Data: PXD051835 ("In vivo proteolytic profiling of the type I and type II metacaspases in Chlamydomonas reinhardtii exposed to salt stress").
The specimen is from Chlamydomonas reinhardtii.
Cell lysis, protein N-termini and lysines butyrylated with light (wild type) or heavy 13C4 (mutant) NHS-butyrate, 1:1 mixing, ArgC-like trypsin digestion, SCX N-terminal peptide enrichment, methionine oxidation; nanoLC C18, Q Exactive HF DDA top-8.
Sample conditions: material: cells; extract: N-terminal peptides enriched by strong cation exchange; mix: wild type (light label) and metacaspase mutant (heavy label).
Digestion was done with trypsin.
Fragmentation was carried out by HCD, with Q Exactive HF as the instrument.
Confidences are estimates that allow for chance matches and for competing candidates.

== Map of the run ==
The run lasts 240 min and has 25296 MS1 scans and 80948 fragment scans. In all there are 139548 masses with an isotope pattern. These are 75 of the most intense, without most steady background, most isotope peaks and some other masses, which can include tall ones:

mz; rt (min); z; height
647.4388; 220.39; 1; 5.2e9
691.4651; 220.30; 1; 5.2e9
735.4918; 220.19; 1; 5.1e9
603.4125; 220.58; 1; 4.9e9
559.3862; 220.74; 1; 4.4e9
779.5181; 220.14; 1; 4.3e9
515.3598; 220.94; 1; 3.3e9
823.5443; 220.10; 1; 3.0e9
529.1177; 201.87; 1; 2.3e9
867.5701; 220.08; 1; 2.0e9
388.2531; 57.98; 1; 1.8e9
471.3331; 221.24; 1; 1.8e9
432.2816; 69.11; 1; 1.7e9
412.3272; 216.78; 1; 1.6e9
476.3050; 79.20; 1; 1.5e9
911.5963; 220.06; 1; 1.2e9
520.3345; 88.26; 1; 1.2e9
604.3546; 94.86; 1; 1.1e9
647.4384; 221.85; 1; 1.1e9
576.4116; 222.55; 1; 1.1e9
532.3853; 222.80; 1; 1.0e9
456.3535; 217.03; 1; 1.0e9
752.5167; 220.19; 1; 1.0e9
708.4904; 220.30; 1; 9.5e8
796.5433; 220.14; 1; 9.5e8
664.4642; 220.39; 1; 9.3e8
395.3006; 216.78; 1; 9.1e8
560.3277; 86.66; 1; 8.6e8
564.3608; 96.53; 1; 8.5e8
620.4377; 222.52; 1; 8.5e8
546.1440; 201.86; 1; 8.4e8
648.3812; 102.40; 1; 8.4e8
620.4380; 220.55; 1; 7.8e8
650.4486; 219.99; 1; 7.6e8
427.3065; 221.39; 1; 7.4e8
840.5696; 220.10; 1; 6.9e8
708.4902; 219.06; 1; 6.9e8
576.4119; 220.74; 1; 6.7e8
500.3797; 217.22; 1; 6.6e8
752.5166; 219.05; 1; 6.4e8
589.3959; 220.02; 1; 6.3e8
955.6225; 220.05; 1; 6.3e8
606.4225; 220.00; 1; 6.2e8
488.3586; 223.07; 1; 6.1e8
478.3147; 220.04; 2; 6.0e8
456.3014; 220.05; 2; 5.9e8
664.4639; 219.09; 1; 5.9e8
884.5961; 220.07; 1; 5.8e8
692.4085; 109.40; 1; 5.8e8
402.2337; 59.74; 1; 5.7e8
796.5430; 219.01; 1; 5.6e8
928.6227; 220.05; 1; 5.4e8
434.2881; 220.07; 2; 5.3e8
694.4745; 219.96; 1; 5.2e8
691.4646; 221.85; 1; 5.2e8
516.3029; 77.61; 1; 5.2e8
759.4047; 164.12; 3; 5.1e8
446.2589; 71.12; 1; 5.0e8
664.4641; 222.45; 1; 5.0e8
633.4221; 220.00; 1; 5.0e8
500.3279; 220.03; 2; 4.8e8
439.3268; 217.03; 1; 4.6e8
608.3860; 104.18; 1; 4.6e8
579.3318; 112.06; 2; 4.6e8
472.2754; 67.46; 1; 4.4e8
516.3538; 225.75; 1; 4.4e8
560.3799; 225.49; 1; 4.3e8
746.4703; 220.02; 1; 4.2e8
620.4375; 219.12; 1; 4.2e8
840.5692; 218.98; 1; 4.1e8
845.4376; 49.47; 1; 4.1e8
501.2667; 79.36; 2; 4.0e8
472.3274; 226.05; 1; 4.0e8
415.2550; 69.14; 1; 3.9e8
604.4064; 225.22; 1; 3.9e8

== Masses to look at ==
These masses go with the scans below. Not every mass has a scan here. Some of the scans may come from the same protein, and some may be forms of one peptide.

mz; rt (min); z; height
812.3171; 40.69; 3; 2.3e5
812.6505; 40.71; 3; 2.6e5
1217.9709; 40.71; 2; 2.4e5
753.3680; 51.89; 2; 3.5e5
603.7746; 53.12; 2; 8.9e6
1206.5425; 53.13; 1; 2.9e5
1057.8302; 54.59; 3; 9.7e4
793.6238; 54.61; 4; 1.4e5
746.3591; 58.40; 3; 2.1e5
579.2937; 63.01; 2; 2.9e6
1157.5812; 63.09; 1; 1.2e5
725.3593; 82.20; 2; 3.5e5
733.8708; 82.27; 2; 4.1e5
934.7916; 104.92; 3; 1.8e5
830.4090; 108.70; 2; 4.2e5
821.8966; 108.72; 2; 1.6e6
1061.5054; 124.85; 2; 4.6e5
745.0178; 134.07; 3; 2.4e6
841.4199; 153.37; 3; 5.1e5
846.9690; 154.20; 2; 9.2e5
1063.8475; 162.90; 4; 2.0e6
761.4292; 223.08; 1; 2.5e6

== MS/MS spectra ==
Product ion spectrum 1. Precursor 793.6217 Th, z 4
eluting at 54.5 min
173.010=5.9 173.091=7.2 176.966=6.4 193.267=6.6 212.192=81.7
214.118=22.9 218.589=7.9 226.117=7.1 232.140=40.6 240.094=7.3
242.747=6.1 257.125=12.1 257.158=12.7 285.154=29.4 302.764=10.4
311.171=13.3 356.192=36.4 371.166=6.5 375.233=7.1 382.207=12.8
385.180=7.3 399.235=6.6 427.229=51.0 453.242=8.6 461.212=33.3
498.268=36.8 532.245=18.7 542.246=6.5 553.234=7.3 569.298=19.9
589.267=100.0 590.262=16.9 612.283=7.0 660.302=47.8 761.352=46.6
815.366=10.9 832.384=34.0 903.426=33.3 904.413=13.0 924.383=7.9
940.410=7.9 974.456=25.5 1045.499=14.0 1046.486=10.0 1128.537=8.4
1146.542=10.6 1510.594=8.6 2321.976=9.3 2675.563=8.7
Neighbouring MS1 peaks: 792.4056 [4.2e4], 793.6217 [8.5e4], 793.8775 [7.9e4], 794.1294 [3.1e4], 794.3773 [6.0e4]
Best match: AAAAAAAAGSSSAGQQQQGGQQGATAAAATAGAGGDGR
Match confidence: high
Runners-up: -
Protein: Rieske domain-containing protein (CHLRE_06g305650v5, A0A2K3DR97)
Peaks accounted for: 173.091 -> AT internal, 214.118 -> b(3), 232.140 -> y(2), 257.125 -> QQ internal, 257.158 -> a(4), 285.154 -> b(4), 356.192 -> b(5), 371.166 -> QQGG internal, 385.180 -> QQQ internal, 399.235 -> a(6), 427.229 -> b(6), 461.212 -> y(5), 498.268 -> b(7), 532.245 -> y(6), 569.298 -> b(8), 589.267 -> y(7), 660.302 -> y(8), 761.352 -> y(9), 815.366 -> y(10)-NH3, 832.384 -> y(10), 903.426 -> y(11), 974.456 -> y(12), 1045.499 -> y(13), 1128.537 -> y(14)-H2O, 1146.542 -> y(14)

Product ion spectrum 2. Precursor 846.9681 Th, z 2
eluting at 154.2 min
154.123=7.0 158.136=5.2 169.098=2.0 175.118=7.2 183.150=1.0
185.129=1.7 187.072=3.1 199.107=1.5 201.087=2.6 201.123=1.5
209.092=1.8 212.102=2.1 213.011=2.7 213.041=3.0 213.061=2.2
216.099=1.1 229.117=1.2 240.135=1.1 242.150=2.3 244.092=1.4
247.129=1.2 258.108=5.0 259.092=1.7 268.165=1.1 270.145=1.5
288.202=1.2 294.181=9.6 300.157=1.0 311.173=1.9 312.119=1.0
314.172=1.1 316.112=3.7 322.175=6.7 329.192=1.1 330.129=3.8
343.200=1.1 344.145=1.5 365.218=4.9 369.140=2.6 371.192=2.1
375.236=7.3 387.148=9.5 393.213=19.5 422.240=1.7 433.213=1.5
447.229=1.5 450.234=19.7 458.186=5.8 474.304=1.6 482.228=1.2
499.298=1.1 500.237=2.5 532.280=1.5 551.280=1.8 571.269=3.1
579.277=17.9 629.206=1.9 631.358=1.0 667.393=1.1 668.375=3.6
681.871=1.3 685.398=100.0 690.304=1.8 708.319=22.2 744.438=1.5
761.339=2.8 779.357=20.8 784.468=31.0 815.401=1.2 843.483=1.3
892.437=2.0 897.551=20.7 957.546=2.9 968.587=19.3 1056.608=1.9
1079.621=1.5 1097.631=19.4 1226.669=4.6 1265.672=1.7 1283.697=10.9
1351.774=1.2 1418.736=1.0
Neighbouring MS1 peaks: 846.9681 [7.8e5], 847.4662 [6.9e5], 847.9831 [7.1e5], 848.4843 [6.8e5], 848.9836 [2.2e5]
Best match: QPIAGEEALVPNVSLR
Match confidence: very high
Runners-up: -
Protein: E3 ubiquitin-protein ligase CHIP (CHLRE_11g479650v5, A0A2K3D8L9)
Peaks accounted for: 175.118 -> y(1), 185.129 -> IA internal, 187.072 -> GE internal, 201.087 -> EA internal, 201.123 -> SL internal, 209.092 -> b(2)-NH3, 212.102 -> PN internal, 242.150 -> IAG internal, 258.108 -> AGE internal, 259.092 -> EE internal, 288.202 -> y(2), 311.173 -> VPN internal, 312.119 -> EEA-H2O internal, 314.172 -> EAL internal, 316.112 -> GEE internal, 322.175 -> b(3)-NH3, 330.129 -> EEA internal, 371.192 -> IAGE internal, 375.236 -> y(3), 387.148 -> AGEE internal, 393.213 -> b(4)-NH3, 450.234 -> b(5)-NH3, 474.304 -> y(4), 579.277 -> b(6)-NH3, 667.393 -> y(6)-H2O, 668.375 -> y(6)-NH3, 685.398 -> y(6), 708.319 -> b(7)-NH3, 779.357 -> b(8)-NH3, 784.468 -> y(7), 892.437 -> b(9)-NH3, 897.551 -> y(8), 968.587 -> y(9), 1079.621 -> y(10)-H2O, 1097.631 -> y(10), 1226.669 -> y(11), 1265.672 -> y(12)-H2O, 1283.697 -> y(12)

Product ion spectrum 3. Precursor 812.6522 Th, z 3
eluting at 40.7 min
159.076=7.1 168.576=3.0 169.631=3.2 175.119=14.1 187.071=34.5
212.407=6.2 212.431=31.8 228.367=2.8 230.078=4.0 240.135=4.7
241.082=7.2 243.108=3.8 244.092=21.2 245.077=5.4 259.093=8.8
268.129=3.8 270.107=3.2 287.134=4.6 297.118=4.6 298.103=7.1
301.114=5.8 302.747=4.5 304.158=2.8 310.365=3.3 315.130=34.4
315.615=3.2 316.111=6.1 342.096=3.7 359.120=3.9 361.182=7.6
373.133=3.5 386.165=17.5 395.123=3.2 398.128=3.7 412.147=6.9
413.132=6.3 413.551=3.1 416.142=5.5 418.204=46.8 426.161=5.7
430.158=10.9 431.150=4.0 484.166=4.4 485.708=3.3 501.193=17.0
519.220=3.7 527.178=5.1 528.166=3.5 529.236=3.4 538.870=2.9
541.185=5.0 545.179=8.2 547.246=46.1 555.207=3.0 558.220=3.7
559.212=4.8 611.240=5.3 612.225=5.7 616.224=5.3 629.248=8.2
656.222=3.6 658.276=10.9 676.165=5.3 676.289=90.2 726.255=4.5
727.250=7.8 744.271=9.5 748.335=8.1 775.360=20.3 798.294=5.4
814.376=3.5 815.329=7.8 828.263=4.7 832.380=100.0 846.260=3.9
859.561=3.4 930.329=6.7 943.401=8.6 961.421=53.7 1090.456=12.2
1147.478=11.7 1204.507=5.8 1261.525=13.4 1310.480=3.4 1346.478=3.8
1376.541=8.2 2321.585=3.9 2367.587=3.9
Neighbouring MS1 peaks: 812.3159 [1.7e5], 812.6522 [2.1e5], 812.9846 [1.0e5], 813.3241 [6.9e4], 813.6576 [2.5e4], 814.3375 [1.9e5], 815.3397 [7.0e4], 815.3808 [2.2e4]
Best match: ADQADQDADEDGGGEEGVEEGGER with an M+1 precursor
Match confidence: very high
Runners-up: -
Protein: PUM-HD domain-containing protein (CHLRE_12g528950v5, A0A2K3D4N6)
Peaks accounted for: 159.076 -> a(2), 175.119 -> y(1), 187.071 -> b(2), 230.078 -> DGG internal, 241.082 -> EE-H2O internal, 244.092 -> DQ internal, 245.077 -> DE internal, 259.093 -> EE internal, 287.134 -> a(3), 297.118 -> b(3)-H2O, 298.103 -> b(3)-NH3, 301.114 -> GGGE internal, 304.158 -> y(2), 315.130 -> b(3), 316.111 -> ADE internal, 359.120 -> DQD internal, 361.182 -> y(3), 373.133 -> GGEE internal, 386.165 -> b(4), 418.204 -> y(4), 430.158 -> DQAD internal, 484.166 -> b(5)-NH3, 501.193 -> b(5), 529.236 -> y(5)-H2O, 547.246 -> y(5), 611.240 -> b(6)-H2O, 612.225 -> b(6)-NH3, 629.248 -> b(6), 658.276 -> y(6)-H2O, 676.289 -> y(6), 727.250 -> b(7)-NH3, 744.271 -> b(7), 775.360 -> y(7), 798.294 -> b(8)-NH3, 814.376 -> y(8)-H2O, 832.380 -> y(8), 943.401 -> y(9)-H2O, 961.421 -> y(9), 1090.456 -> y(10), 1147.478 -> y(11), 1204.507 -> y(12), 1261.525 -> y(13), 1376.541 -> y(14)

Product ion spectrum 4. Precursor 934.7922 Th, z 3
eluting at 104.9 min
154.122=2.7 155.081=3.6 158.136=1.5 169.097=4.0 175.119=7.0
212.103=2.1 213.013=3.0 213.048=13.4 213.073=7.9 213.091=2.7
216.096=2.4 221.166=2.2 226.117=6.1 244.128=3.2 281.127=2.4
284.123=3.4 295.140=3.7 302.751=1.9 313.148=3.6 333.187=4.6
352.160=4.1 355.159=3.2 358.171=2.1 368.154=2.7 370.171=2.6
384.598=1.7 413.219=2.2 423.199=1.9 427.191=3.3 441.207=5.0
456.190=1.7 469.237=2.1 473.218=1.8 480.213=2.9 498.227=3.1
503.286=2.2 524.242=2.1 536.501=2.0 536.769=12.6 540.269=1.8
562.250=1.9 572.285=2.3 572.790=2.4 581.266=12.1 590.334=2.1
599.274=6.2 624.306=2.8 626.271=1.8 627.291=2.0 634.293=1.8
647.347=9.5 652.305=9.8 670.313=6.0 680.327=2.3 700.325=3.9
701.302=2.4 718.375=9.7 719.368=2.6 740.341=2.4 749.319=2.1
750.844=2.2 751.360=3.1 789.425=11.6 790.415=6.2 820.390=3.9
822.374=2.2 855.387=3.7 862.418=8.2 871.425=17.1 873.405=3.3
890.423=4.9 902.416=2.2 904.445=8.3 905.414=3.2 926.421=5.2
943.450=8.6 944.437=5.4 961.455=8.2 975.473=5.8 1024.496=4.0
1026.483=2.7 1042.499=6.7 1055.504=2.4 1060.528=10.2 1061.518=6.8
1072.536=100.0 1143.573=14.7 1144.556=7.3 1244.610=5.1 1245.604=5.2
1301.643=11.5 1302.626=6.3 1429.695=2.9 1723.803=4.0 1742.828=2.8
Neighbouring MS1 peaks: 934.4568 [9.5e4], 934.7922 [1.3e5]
Best match: SGTSASNLTAAVPGASGAGTAPADAAGSAVSAR with an M+1 precursor
Match confidence: very high
Runners-up: -
Protein: ATP-binding cassette half-transporter cadmium sensitive 1 (Cds1, Q6VTH1)
Peaks accounted for: 155.081 -> PG internal, 169.097 -> AP internal, 175.119 -> y(1), 216.096 -> GAS internal, 226.117 -> PGA internal, 244.128 -> TAA internal, 284.123 -> PAD internal, 313.148 -> PGAS internal, 333.187 -> y(3), 355.159 -> APAD internal, 370.171 -> PGASG internal, 441.207 -> PGASGA internal, 503.286 -> y(5), 536.769 -> y(12)²⁺, 572.285 -> y(13)²⁺, 572.790 -> y(13)²⁺ iso1, 590.334 -> y(6), 647.347 -> y(7), 700.325 -> b(8)-H2O, 701.302 -> b(8)-NH3, 718.375 -> y(8), 789.425 -> y(9), 862.418 -> y(21)-H2O²⁺, 871.425 -> y(21)²⁺, 873.405 -> b(10)-NH3, 890.423 -> b(10), 904.445 -> y(10), 943.450 -> b(11)-H2O, 944.437 -> b(11)-NH3, 961.455 -> b(11), 975.473 -> y(11), 1042.499 -> b(12)-H2O, 1055.504 -> y(12)-NH3, 1060.528 -> b(12), 1072.536 -> y(12), 1143.573 -> y(13), 1244.610 -> y(14), 1245.604 -> y(14) iso1, 1301.643 -> y(15), 1429.695 -> b(17), 1723.803 -> y(21)-H2O

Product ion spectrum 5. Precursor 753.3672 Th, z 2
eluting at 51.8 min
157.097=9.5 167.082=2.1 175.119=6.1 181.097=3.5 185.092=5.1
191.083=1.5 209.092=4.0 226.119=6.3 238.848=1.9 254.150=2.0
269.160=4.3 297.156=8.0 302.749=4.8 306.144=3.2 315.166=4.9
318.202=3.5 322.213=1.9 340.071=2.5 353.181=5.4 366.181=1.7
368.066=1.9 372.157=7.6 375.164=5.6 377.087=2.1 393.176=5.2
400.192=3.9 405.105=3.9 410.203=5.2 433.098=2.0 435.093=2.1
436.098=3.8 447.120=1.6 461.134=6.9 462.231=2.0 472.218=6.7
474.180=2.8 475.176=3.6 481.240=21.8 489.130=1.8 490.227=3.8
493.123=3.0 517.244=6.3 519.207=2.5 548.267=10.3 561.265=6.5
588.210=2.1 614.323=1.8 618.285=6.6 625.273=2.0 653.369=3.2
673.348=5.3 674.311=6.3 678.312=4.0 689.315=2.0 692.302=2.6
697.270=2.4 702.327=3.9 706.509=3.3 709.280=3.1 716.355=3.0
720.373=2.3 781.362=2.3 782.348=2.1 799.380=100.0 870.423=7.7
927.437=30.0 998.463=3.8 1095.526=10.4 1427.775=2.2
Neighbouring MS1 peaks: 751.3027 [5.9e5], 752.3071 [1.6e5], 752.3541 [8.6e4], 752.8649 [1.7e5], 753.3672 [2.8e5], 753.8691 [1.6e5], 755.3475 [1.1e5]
Best match: QPPSPAGAPGGAGGGGGGR with an M+1 precursor
Match confidence: very high
Runners-up: -
Protein: Uncharacterized protein (CHLRE_05g239300v5, A0A2K3DT32)
Peaks accounted for: 157.097 -> PS-CO internal, 167.082 -> PS-H2O internal, 175.119 -> y(1), 185.092 -> PS internal, 209.092 -> b(2)-NH3, 226.119 -> b(2), 297.156 -> PAGA internal, 306.144 -> b(3)-NH3, 353.181 -> PSPA internal, 393.176 -> b(4)-NH3, 400.192 -> y(11)²⁺, 410.203 -> b(4), 481.240 -> PSPAGA internal, 490.227 -> b(5)-NH3, 517.244 -> y(7), 548.267 -> y(15)²⁺, 561.265 -> b(6)-NH3, 618.285 -> b(7)-NH3, 702.327 -> y(10), 782.348 -> y(11)-NH3, 799.380 -> y(11), 870.423 -> y(12), 927.437 -> y(13), 1095.526 -> y(15)

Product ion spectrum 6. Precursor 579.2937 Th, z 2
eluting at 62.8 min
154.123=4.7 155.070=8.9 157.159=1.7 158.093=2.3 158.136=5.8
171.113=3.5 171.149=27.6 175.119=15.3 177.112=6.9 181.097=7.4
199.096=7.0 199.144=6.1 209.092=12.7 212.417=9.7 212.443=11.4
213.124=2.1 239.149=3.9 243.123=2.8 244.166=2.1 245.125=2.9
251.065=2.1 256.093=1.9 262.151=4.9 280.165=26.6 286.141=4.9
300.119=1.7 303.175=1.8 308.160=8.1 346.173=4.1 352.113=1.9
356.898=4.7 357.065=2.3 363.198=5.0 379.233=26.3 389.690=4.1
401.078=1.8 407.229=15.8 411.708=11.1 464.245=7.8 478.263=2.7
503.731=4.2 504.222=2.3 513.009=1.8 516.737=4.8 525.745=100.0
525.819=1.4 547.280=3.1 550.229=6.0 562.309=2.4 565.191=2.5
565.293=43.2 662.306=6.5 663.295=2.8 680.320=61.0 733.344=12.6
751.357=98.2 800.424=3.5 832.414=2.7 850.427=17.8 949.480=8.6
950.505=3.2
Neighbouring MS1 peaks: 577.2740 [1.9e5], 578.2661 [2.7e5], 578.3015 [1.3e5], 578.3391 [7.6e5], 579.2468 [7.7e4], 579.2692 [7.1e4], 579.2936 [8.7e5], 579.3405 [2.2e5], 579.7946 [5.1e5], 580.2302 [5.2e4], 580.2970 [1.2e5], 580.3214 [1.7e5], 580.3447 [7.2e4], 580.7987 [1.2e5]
Best match: (pyro)-QPVVADTTTSR
Match confidence: very high
Runners-up: -
Protein: ATP-binding cassette half-transporter cadmium sensitive 1 (Cds1, Q6VTH1)
Peaks accounted for: 158.093 -> y(1)-NH3, 171.113 -> VA internal, 171.149 -> VV-CO internal, 175.119 -> y(1), 181.097 -> a(2), 199.144 -> VV internal, 209.092 -> b(2), 245.125 -> y(2)-NH3, 262.151 -> y(2), 280.165 -> a(3), 286.141 -> VAD internal, 308.160 -> b(3), 346.173 -> y(3)-NH3, 363.198 -> y(3), 379.233 -> a(4), 407.229 -> b(4), 464.245 -> y(4), 478.263 -> b(5), 547.280 -> y(5)-H2O, 565.293 -> y(5), 662.306 -> y(6)-H2O, 663.295 -> y(6)-NH3, 680.320 -> y(6), 733.344 -> y(7)-H2O, 751.357 -> y(7), 832.414 -> y(8)-H2O, 850.427 -> y(8)

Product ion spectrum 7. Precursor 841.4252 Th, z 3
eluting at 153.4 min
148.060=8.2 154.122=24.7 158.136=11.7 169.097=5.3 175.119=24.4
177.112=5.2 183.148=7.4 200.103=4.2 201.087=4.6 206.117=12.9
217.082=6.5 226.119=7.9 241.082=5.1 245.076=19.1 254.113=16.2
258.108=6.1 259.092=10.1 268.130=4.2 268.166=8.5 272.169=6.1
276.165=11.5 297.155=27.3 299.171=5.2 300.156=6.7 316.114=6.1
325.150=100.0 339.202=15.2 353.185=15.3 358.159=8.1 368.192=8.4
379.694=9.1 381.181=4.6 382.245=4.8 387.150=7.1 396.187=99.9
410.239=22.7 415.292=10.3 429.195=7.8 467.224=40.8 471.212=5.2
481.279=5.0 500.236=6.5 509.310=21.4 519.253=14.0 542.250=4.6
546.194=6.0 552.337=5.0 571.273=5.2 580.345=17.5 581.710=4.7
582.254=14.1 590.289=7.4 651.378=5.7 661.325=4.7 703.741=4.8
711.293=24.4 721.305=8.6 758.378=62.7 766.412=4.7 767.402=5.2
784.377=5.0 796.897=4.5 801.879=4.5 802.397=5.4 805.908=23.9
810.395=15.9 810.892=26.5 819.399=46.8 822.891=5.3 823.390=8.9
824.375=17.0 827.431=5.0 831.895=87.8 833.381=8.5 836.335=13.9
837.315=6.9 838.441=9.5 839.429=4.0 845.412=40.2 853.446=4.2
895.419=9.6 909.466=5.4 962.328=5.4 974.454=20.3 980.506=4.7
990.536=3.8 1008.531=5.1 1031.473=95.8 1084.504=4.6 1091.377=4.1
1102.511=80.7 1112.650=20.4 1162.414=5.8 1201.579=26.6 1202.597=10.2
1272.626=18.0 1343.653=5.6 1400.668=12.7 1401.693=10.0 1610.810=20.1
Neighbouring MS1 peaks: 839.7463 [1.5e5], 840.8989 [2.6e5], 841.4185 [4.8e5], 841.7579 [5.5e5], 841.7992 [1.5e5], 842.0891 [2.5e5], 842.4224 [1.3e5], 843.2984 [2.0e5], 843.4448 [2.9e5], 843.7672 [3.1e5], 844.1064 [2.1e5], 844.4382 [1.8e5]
Best match: QAAAAADELAPLGAAVAGESPAAGGETR
Match confidence: very high
Runners-up: -
Protein: DAGKc domain-containing protein (CHLRE_10g448650v5, A0A2K3DB02)
Peaks accounted for: 169.097 -> AP internal, 175.119 -> y(1), 200.103 -> b(2), 217.082 -> ES internal, 245.076 -> DE internal, 254.113 -> b(3)-NH3, 258.108 -> AAD internal, 268.166 -> PLG internal, 276.165 -> y(2), 297.155 -> PAAG internal, 299.171 -> GAAV internal, 316.114 -> ADE internal, 325.150 -> b(4)-NH3, 339.202 -> APLG internal, 358.159 -> DEL internal, 379.694 -> y(8)²⁺, 387.150 -> AADE internal, 396.187 -> b(5)-NH3, 410.239 -> PLGAA internal, 429.195 -> ADEL internal, 467.224 -> b(6)-NH3, 509.310 -> PLGAAV internal, 519.253 -> y(5), 582.254 -> b(7)-NH3, 590.289 -> y(6), 661.325 -> y(7), 711.293 -> b(8)-NH3, 758.378 -> y(8), 796.897 -> y(18)-H2O²⁺, 805.908 -> y(18)²⁺, 823.390 -> b(9)-H2O, 824.375 -> b(9)-NH3, 845.412 -> y(9), 895.419 -> b(10)-NH3, 974.454 -> y(10), 1031.473 -> y(11), 1084.504 -> y(12)-H2O, 1102.511 -> y(12), 1201.579 -> y(13), 1272.626 -> y(14), 1343.653 -> y(15), 1400.668 -> y(16), 1610.810 -> y(18)

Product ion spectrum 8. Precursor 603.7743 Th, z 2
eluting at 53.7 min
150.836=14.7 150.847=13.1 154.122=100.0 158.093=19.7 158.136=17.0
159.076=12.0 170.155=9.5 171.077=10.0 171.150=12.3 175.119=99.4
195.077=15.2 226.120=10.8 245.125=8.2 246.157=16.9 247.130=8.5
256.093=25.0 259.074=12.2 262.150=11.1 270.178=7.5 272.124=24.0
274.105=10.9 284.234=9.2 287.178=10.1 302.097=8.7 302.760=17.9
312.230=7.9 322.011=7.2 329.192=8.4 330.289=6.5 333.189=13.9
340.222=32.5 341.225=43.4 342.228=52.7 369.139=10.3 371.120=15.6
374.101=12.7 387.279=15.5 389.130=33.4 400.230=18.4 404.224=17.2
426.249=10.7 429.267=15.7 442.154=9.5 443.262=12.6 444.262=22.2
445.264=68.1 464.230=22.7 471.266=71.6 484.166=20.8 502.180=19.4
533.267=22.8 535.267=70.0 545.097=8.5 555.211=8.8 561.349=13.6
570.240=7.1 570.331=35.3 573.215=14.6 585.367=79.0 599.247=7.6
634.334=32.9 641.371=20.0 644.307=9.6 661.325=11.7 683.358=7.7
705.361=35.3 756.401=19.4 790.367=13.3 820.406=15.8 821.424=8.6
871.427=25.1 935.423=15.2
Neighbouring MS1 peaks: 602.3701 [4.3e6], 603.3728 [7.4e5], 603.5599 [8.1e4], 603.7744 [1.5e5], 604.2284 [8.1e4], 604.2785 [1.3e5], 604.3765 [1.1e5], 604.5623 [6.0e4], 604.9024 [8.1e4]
Best match: (ac)-AGTDDAVAAM(ox)AR
Match confidence: very high
Runners-up: -
Protein: EF-hand domain-containing protein (CHLRE_12g509350v5, A0A2K3D2Q7)
Peaks accounted for: 158.093 -> y(1)-NH3, 171.077 -> b(2), 175.119 -> y(1), 246.157 -> y(2), 256.093 -> GTD-H2O internal, 272.124 -> b(3), 274.105 -> GTD internal, 302.097 -> DDA internal, 329.192 -> y(3)-CH4SO, 369.139 -> b(4)-H2O, 389.130 -> GTDD internal, 400.230 -> y(4)-CH4SO, 464.230 -> y(4), 471.266 -> y(5)-CH4SO, 484.166 -> b(5)-H2O, 502.180 -> b(5), 535.267 -> y(5), 555.211 -> b(6)-H2O, 573.215 -> b(6), 634.334 -> y(6), 641.371 -> y(7)-CH4SO, 756.401 -> y(8)-CH4SO, 820.406 -> y(8), 871.427 -> y(9)-CH4SO, 935.423 -> y(9)

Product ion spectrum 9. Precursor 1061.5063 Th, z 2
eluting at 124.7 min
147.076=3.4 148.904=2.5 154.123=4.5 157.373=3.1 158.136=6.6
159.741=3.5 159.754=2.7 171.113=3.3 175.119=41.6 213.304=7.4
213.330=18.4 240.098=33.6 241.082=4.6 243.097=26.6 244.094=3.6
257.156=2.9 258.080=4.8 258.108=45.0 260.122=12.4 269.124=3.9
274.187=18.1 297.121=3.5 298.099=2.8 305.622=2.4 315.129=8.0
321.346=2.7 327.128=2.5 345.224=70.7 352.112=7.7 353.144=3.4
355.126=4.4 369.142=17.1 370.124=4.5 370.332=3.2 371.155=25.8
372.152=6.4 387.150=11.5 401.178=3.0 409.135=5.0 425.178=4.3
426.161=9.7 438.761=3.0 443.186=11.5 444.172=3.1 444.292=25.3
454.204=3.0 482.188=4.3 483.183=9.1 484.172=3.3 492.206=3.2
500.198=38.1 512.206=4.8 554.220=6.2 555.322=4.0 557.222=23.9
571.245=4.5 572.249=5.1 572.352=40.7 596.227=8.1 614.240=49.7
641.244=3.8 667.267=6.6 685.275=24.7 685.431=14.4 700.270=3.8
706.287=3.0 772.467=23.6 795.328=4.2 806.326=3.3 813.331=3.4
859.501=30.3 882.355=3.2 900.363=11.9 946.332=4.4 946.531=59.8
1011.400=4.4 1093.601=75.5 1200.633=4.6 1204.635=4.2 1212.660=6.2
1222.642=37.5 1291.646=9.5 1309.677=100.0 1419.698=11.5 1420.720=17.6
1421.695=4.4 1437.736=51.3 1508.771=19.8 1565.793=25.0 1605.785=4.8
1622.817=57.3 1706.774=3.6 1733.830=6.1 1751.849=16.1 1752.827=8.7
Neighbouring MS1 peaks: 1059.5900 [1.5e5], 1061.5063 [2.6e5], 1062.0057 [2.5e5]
Best match: (ac)-AEQEGGAQSEFSSSIQVAVR
Match confidence: very high
Runners-up: -
Protein: Iar1 InvA related Kinesin (iar1, Q7X931)
Peaks accounted for: 171.113 -> VA internal, 175.119 -> y(1), 240.098 -> EQ-H2O internal, 243.097 -> b(2), 244.094 -> EGG internal, 258.108 -> EQ internal, 274.187 -> y(2), 297.121 -> QEG-H2O internal, 315.129 -> QEG internal, 345.224 -> y(3), 353.144 -> b(3)-H2O, 369.142 -> EQE-H2O internal, 371.155 -> b(3), 372.152 -> QEGG internal, 387.150 -> EQE internal, 444.172 -> EQEG internal, 444.292 -> y(4), 482.188 -> b(4)-H2O, 492.206 -> QSEF internal, 500.198 -> b(4), 555.322 -> y(5)-NH3, 557.222 -> b(5), 572.352 -> y(5), 596.227 -> b(6)-H2O, 614.240 -> b(6), 667.267 -> b(7)-H2O, 685.275 -> b(7), 685.431 -> y(6), 772.467 -> y(7), 795.328 -> b(8)-H2O, 813.331 -> b(8), 859.501 -> y(8), 882.355 -> b(9)-H2O, 900.363 -> b(9), 946.531 -> y(9), 1011.400 -> b(10)-H2O, 1093.601 -> y(10), 1204.635 -> y(11)-H2O, 1222.642 -> y(11), 1309.677 -> y(12), 1420.720 -> y(13)-NH3, 1437.736 -> y(13), 1508.771 -> y(14), 1565.793 -> y(15), 1605.785 -> y(16)-NH3, 1622.817 -> y(16), 1733.830 -> y(17)-H2O, 1751.849 -> y(17)

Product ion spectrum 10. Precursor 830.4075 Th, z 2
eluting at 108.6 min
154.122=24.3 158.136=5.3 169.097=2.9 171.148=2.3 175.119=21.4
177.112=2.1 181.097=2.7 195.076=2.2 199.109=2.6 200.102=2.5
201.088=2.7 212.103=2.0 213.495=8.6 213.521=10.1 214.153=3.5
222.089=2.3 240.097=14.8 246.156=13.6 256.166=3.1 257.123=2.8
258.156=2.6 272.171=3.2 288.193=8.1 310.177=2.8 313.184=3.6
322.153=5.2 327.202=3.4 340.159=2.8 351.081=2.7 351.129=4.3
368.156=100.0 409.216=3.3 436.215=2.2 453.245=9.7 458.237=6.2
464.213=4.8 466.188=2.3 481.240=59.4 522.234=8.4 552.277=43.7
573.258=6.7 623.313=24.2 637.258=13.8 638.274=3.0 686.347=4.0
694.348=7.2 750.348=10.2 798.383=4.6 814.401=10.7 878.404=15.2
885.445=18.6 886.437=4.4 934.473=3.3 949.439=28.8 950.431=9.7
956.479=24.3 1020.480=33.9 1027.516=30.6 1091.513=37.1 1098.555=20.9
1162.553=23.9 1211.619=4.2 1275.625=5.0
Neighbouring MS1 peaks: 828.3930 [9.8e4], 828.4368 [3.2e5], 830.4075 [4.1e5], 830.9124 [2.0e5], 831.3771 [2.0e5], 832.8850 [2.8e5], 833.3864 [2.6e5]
Best match: QQQLAAAAQLDAEM(ox)R
Match confidence: very high
Runners-up: -
Protein: RRM domain-containing protein (CHLRE_12g499750v5, A0A2K3D3A9)
Peaks accounted for: 175.119 -> y(1), 200.102 -> AQ internal, 201.088 -> AE internal, 240.097 -> b(2)-NH3, 256.166 -> LAA internal, 257.123 -> b(2), 258.156 -> y(2)-CH4SO, 313.184 -> QLA internal, 322.153 -> y(2), 327.202 -> LAAA internal, 368.156 -> b(3)-NH3, 458.237 -> y(4)-CH4SO, 481.240 -> b(4)-NH3, 522.234 -> y(4), 552.277 -> b(5)-NH3, 573.258 -> y(11)-NH3²⁺, 623.313 -> b(6)-NH3, 637.258 -> y(5), 686.347 -> y(6)-CH4SO, 694.348 -> b(7)-NH3, 750.348 -> y(6), 814.401 -> y(7)-CH4SO, 878.404 -> y(7), 885.445 -> y(8)-CH4SO, 949.439 -> y(8), 956.479 -> y(9)-CH4SO, 1020.480 -> y(9), 1027.516 -> y(10)-CH4SO, 1091.513 -> y(10), 1098.555 -> y(11)-CH4SO, 1162.553 -> y(11), 1275.625 -> y(12)

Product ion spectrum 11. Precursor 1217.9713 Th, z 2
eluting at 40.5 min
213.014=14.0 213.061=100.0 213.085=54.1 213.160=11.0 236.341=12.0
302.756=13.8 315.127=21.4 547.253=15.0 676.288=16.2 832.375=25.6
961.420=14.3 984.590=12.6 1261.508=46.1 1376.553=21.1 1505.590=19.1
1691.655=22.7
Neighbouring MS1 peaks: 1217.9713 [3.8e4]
Best match: ADQADQDADEDGGGEEGVEEGGER
Match confidence: high
Runners-up: -
Protein: PUM-HD domain-containing protein (CHLRE_12g528950v5, A0A2K3D4N6)
Peaks accounted for: 315.127 -> b(3), 547.253 -> y(5), 676.288 -> y(6), 832.375 -> y(8), 961.420 -> y(9), 1261.508 -> y(13), 1376.553 -> y(14), 1505.590 -> y(15), 1691.655 -> y(17)

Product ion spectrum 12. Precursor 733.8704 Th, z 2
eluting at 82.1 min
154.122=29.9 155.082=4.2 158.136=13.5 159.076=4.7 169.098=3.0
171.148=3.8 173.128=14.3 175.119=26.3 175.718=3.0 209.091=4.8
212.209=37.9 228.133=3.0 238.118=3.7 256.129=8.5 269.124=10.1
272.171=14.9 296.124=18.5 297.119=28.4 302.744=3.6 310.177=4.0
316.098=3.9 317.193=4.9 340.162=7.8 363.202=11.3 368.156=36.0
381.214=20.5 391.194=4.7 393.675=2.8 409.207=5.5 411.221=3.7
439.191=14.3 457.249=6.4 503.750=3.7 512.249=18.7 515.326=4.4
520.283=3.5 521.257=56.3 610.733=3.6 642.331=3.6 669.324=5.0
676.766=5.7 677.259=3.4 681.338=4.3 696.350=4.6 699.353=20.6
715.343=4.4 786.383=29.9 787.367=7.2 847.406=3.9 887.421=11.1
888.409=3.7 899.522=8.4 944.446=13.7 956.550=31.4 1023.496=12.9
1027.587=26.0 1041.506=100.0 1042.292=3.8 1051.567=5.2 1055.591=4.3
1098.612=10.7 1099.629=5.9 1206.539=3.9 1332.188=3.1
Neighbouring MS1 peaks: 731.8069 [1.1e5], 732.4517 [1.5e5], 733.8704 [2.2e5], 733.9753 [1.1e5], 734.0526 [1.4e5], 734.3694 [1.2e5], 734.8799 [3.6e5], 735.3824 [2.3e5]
Best match: QPSLPGTSGGGAGGAPR
Match confidence: very high
Runners-up: -
Protein: Uncharacterized protein (CHLRE_05g239300v5, A0A2K3DT32)
Peaks accounted for: 155.082 -> PG internal, 159.076 -> GT internal, 169.098 -> AP internal, 175.119 -> y(1), 209.091 -> b(2)-NH3, 238.118 -> PGT-H2O internal, 256.129 -> PGT internal, 272.171 -> y(2), 296.124 -> b(3)-NH3, 409.207 -> b(4)-NH3, 457.249 -> y(5), 512.249 -> y(13)-H2O²⁺, 521.257 -> y(13)²⁺, 642.331 -> y(8), 699.353 -> y(9), 786.383 -> y(10), 944.446 -> y(12), 1023.496 -> y(13)-H2O, 1041.506 -> y(13)

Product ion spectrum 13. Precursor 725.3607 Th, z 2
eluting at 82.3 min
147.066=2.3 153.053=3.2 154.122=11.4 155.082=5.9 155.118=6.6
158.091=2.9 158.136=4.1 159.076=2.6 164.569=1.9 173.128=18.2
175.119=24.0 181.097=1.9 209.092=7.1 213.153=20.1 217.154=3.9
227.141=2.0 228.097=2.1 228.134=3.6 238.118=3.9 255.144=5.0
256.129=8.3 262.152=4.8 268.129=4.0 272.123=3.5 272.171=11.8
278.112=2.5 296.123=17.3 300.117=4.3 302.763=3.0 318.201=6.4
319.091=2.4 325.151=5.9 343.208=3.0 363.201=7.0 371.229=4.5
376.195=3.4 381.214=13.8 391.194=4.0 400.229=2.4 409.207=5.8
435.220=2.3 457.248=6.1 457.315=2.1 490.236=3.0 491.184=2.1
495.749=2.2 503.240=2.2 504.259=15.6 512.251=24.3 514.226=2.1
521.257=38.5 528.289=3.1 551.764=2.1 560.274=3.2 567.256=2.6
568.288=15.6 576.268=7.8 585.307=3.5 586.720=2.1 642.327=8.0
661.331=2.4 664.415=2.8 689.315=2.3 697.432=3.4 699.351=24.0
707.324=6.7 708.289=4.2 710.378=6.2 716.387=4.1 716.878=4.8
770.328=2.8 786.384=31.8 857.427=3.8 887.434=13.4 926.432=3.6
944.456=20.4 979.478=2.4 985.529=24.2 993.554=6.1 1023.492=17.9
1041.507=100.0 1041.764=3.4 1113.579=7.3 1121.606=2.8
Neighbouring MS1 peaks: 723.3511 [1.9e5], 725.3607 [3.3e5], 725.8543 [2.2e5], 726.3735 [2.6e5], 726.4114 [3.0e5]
Relative to scan 12, the neutral mass is about 17.02 Da lighter. Shared peaks include that scan's y(2), y(5), y(8), y(9), y(10), y(12), y(13) and y(13)²⁺.
Best match: (pyro)-QPSLPGTSGGGAGGAPR
Match confidence: very high
Runners-up: -
Protein: Uncharacterized protein (CHLRE_05g239300v5, A0A2K3DT32)
Peaks accounted for: 155.082 -> PG internal, 158.091 -> y(1)-NH3, 159.076 -> GT internal, 175.119 -> y(1), 181.097 -> a(2), 209.092 -> b(2), 238.118 -> PGT-H2O internal, 255.144 -> y(2)-NH3, 256.129 -> PGT internal, 268.129 -> a(3), 272.171 -> y(2), 278.112 -> b(3)-H2O, 296.123 -> b(3), 343.208 -> y(3), 381.214 -> a(4), 391.194 -> b(4)-H2O, 400.229 -> y(4), 409.207 -> b(4), 457.248 -> y(5), 512.251 -> y(13)-H2O²⁺, 521.257 -> y(13)²⁺, 528.289 -> y(6), 568.288 -> y(7)-NH3, 585.307 -> y(7), 642.327 -> y(8), 661.331 -> y(16)-NH3²⁺, 699.351 -> y(9), 786.384 -> y(10), 887.434 -> y(11), 926.432 -> y(12)-H2O, 944.456 -> y(12), 1023.492 -> y(13)-H2O, 1041.507 -> y(13)

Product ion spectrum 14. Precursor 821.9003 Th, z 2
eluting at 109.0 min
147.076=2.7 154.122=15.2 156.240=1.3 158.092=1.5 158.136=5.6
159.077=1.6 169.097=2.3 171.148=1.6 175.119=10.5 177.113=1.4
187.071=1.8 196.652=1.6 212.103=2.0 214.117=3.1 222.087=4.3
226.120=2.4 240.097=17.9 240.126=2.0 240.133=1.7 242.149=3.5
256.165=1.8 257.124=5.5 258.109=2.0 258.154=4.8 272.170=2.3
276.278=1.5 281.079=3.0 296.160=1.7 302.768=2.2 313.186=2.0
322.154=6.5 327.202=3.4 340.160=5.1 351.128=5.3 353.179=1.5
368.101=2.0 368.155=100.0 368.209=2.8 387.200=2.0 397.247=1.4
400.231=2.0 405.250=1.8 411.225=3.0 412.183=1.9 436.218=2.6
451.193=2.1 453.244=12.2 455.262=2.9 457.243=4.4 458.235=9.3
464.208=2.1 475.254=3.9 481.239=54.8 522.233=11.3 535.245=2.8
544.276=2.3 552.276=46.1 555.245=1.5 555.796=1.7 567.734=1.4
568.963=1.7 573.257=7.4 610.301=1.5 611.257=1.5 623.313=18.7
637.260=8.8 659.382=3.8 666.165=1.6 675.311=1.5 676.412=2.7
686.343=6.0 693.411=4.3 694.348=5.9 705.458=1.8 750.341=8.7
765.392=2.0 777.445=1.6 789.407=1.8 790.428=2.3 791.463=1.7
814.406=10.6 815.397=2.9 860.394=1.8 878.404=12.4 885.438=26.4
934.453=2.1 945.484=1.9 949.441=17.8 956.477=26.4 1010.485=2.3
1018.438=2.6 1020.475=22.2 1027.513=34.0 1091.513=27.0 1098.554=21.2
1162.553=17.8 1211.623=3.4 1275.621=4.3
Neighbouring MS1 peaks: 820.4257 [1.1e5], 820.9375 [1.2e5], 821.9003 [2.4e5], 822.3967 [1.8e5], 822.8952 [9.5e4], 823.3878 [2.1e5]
Compared with scan 10, this peptide measures about 17.01 Da lighter. Recurring here: that scan's y(4), y(5), y(6), y(7), y(8), y(9), y(10) and y(11).
Best match: (pyro)-QQQLAAAAQLDAEM(ox)R
Match confidence: very high
Runners-up: -
Protein: RRM domain-containing protein (CHLRE_12g499750v5, A0A2K3D3A9)
Peaks accounted for: 158.092 -> y(1)-NH3, 159.077 -> DA-CO internal, 175.119 -> y(1), 187.071 -> DA internal, 212.103 -> a(2), 214.117 -> AAA internal, 222.087 -> b(2)-H2O, 240.097 -> b(2), 242.149 -> QL internal, 256.165 -> LAA internal, 257.124 -> QQ internal, 258.154 -> y(2)-CH4SO, 313.186 -> QLA internal, 322.154 -> y(2), 327.202 -> LAAA internal, 340.160 -> a(3), 351.128 -> b(3)-NH3, 368.155 -> b(3), 387.200 -> y(3)-CH4SO, 451.193 -> y(3), 453.244 -> a(4), 458.235 -> y(4)-CH4SO, 464.208 -> b(4)-NH3, 481.239 -> b(4), 522.233 -> y(4), 535.245 -> b(5)-NH3, 552.276 -> b(5), 573.257 -> y(5)-CH4SO, 623.313 -> b(6), 637.260 -> y(5), 686.343 -> y(6)-CH4SO, 694.348 -> b(7), 750.341 -> y(6), 765.392 -> b(8), 814.406 -> y(7)-CH4SO, 860.394 -> y(7)-H2O, 878.404 -> y(7), 885.438 -> y(8)-CH4SO, 949.441 -> y(8), 956.477 -> y(9)-CH4SO, 1020.475 -> y(9), 1027.513 -> y(10)-CH4SO, 1091.513 -> y(10), 1098.554 -> y(11)-CH4SO, 1162.553 -> y(11)

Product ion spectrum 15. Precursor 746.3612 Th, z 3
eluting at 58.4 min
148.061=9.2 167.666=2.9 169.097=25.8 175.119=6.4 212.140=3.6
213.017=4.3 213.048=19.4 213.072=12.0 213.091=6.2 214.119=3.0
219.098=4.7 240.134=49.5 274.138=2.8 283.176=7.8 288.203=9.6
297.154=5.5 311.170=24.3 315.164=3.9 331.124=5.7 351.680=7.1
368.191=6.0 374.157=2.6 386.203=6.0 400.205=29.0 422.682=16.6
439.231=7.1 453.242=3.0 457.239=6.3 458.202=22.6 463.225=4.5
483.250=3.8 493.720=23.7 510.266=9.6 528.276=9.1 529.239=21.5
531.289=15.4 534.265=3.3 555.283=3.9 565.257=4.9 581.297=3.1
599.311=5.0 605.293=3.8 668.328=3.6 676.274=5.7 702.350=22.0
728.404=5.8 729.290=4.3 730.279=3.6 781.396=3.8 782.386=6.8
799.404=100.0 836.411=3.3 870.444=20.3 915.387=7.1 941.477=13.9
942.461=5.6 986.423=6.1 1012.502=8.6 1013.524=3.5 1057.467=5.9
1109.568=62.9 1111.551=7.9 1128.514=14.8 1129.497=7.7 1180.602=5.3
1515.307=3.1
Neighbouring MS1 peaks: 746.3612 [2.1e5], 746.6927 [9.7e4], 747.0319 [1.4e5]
Best match: M(ox)AGGQSGAAPAAAAPAAAPPAAGSSGR
Match confidence: very high
Runners-up: -
Protein: RRM domain-containing protein (CHLRE_12g499750v5, A0A2K3D3A9)
Peaks accounted for: 169.097 -> AP internal, 175.119 -> y(1), 214.119 -> AAA internal, 240.134 -> AAP internal, 297.154 -> GAAP internal, 311.170 -> AAPA internal, 351.680 -> y(8)²⁺, 400.205 -> y(9)²⁺, 463.225 -> y(5), 534.265 -> y(6), 555.283 -> y(13)²⁺, 605.293 -> y(7), 676.274 -> b(8), 702.350 -> y(8), 729.290 -> b(9)-H2O, 730.279 -> b(9)-NH3, 781.396 -> y(19)²⁺, 782.386 -> y(9)-NH3, 799.404 -> y(9), 870.444 -> y(10), 915.387 -> b(11), 941.477 -> y(11), 986.423 -> b(12), 1012.502 -> y(12), 1057.467 -> b(13), 1109.568 -> y(13), 1128.514 -> b(14), 1180.602 -> y(14)

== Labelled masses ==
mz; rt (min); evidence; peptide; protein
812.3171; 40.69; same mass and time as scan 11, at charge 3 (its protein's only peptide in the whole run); ADQADQDADEDGGGEEGVEEGGER; PUM-HD domain-containing protein (A0A2K3D4N6) (rests on one peptide)
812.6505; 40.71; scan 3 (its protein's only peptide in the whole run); ADQADQDADEDGGGEEGVEEGGER with an M+1 precursor; PUM-HD domain-containing protein (A0A2K3D4N6) (rests on one peptide)
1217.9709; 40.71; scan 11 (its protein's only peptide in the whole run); ADQADQDADEDGGGEEGVEEGGER; PUM-HD domain-containing protein (A0A2K3D4N6) (rests on one peptide)
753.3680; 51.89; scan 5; QPPSPAGAPGGAGGGGGGR with an M+1 precursor; Uncharacterized protein (A0A2K3DT32)
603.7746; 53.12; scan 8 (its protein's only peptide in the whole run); (ac)-AGTDDAVAAM(ox)AR; EF-hand domain-containing protein (A0A2K3D2Q7) (rests on one peptide)
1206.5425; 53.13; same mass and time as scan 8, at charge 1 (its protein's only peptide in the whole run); (ac)-AGTDDAVAAM(ox)AR; EF-hand domain-containing protein (A0A2K3D2Q7) (rests on one peptide)
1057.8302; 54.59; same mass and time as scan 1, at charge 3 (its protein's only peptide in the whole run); AAAAAAAAGSSSAGQQQQGGQQGATAAAATAGAGGDGR; Rieske domain-containing protein (A0A2K3DR97) (rests on one peptide)
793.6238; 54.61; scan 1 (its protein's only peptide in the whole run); AAAAAAAAGSSSAGQQQQGGQQGATAAAATAGAGGDGR; Rieske domain-containing protein (A0A2K3DR97) (rests on one peptide)
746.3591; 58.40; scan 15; M(ox)AGGQSGAAPAAAAPAAAPPAAGSSGR; RRM domain-containing protein (A0A2K3D3A9)
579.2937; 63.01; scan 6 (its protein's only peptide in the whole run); (pyro)-QPVVADTTTSR; Cds1 (rests on one peptide)
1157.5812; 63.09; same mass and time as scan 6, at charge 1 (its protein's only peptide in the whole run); (pyro)-QPVVADTTTSR; Cds1 (rests on one peptide)
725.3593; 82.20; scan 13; (pyro)-QPSLPGTSGGGAGGAPR; Uncharacterized protein (A0A2K3DT32)
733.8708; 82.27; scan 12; QPSLPGTSGGGAGGAPR; Uncharacterized protein (A0A2K3DT32)
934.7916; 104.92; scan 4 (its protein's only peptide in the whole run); SGTSASNLTAAVPGASGAGTAPADAAGSAVSAR with an M+1 precursor; Cds1 (rests on one peptide)
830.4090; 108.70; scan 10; QQQLAAAAQLDAEM(ox)R; RRM domain-containing protein (A0A2K3D3A9)
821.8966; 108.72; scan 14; (pyro)-QQQLAAAAQLDAEM(ox)R; RRM domain-containing protein (A0A2K3D3A9)
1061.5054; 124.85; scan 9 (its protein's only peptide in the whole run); (ac)-AEQEGGAQSEFSSSIQVAVR; iar1 (rests on one peptide)
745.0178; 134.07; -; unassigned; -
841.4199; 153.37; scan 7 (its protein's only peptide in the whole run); QAAAAADELAPLGAAVAGESPAAGGETR; DAGKc domain-containing protein (A0A2K3DB02) (rests on one peptide)
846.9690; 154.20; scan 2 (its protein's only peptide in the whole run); QPIAGEEALVPNVSLR; E3 ubiquitin-protein ligase CHIP (A0A2K3D8L9) (rests on one peptide)
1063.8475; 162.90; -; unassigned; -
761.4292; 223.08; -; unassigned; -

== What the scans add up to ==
- Scans 4 and 6: 2 peptides of ATP-binding cassette half-transporter cadmium sensitive 1 (Cds1, Q6VTH1). These scans cover residues 625-635 and 938-970 of its 1062 residues.
- Scans 5, 12 and 13: 2 peptides of Uncharacterized protein (CHLRE_05g239300v5, A0A2K3DT32). These scans cover residues 236-254 and 303-319 of its 1246 residues.
- Scans 10, 14 and 15: 2 peptides of RRM domain-containing protein (CHLRE_12g499750v5, A0A2K3D3A9). These scans cover residues 646-672 and 740-754 of its 1053 residues.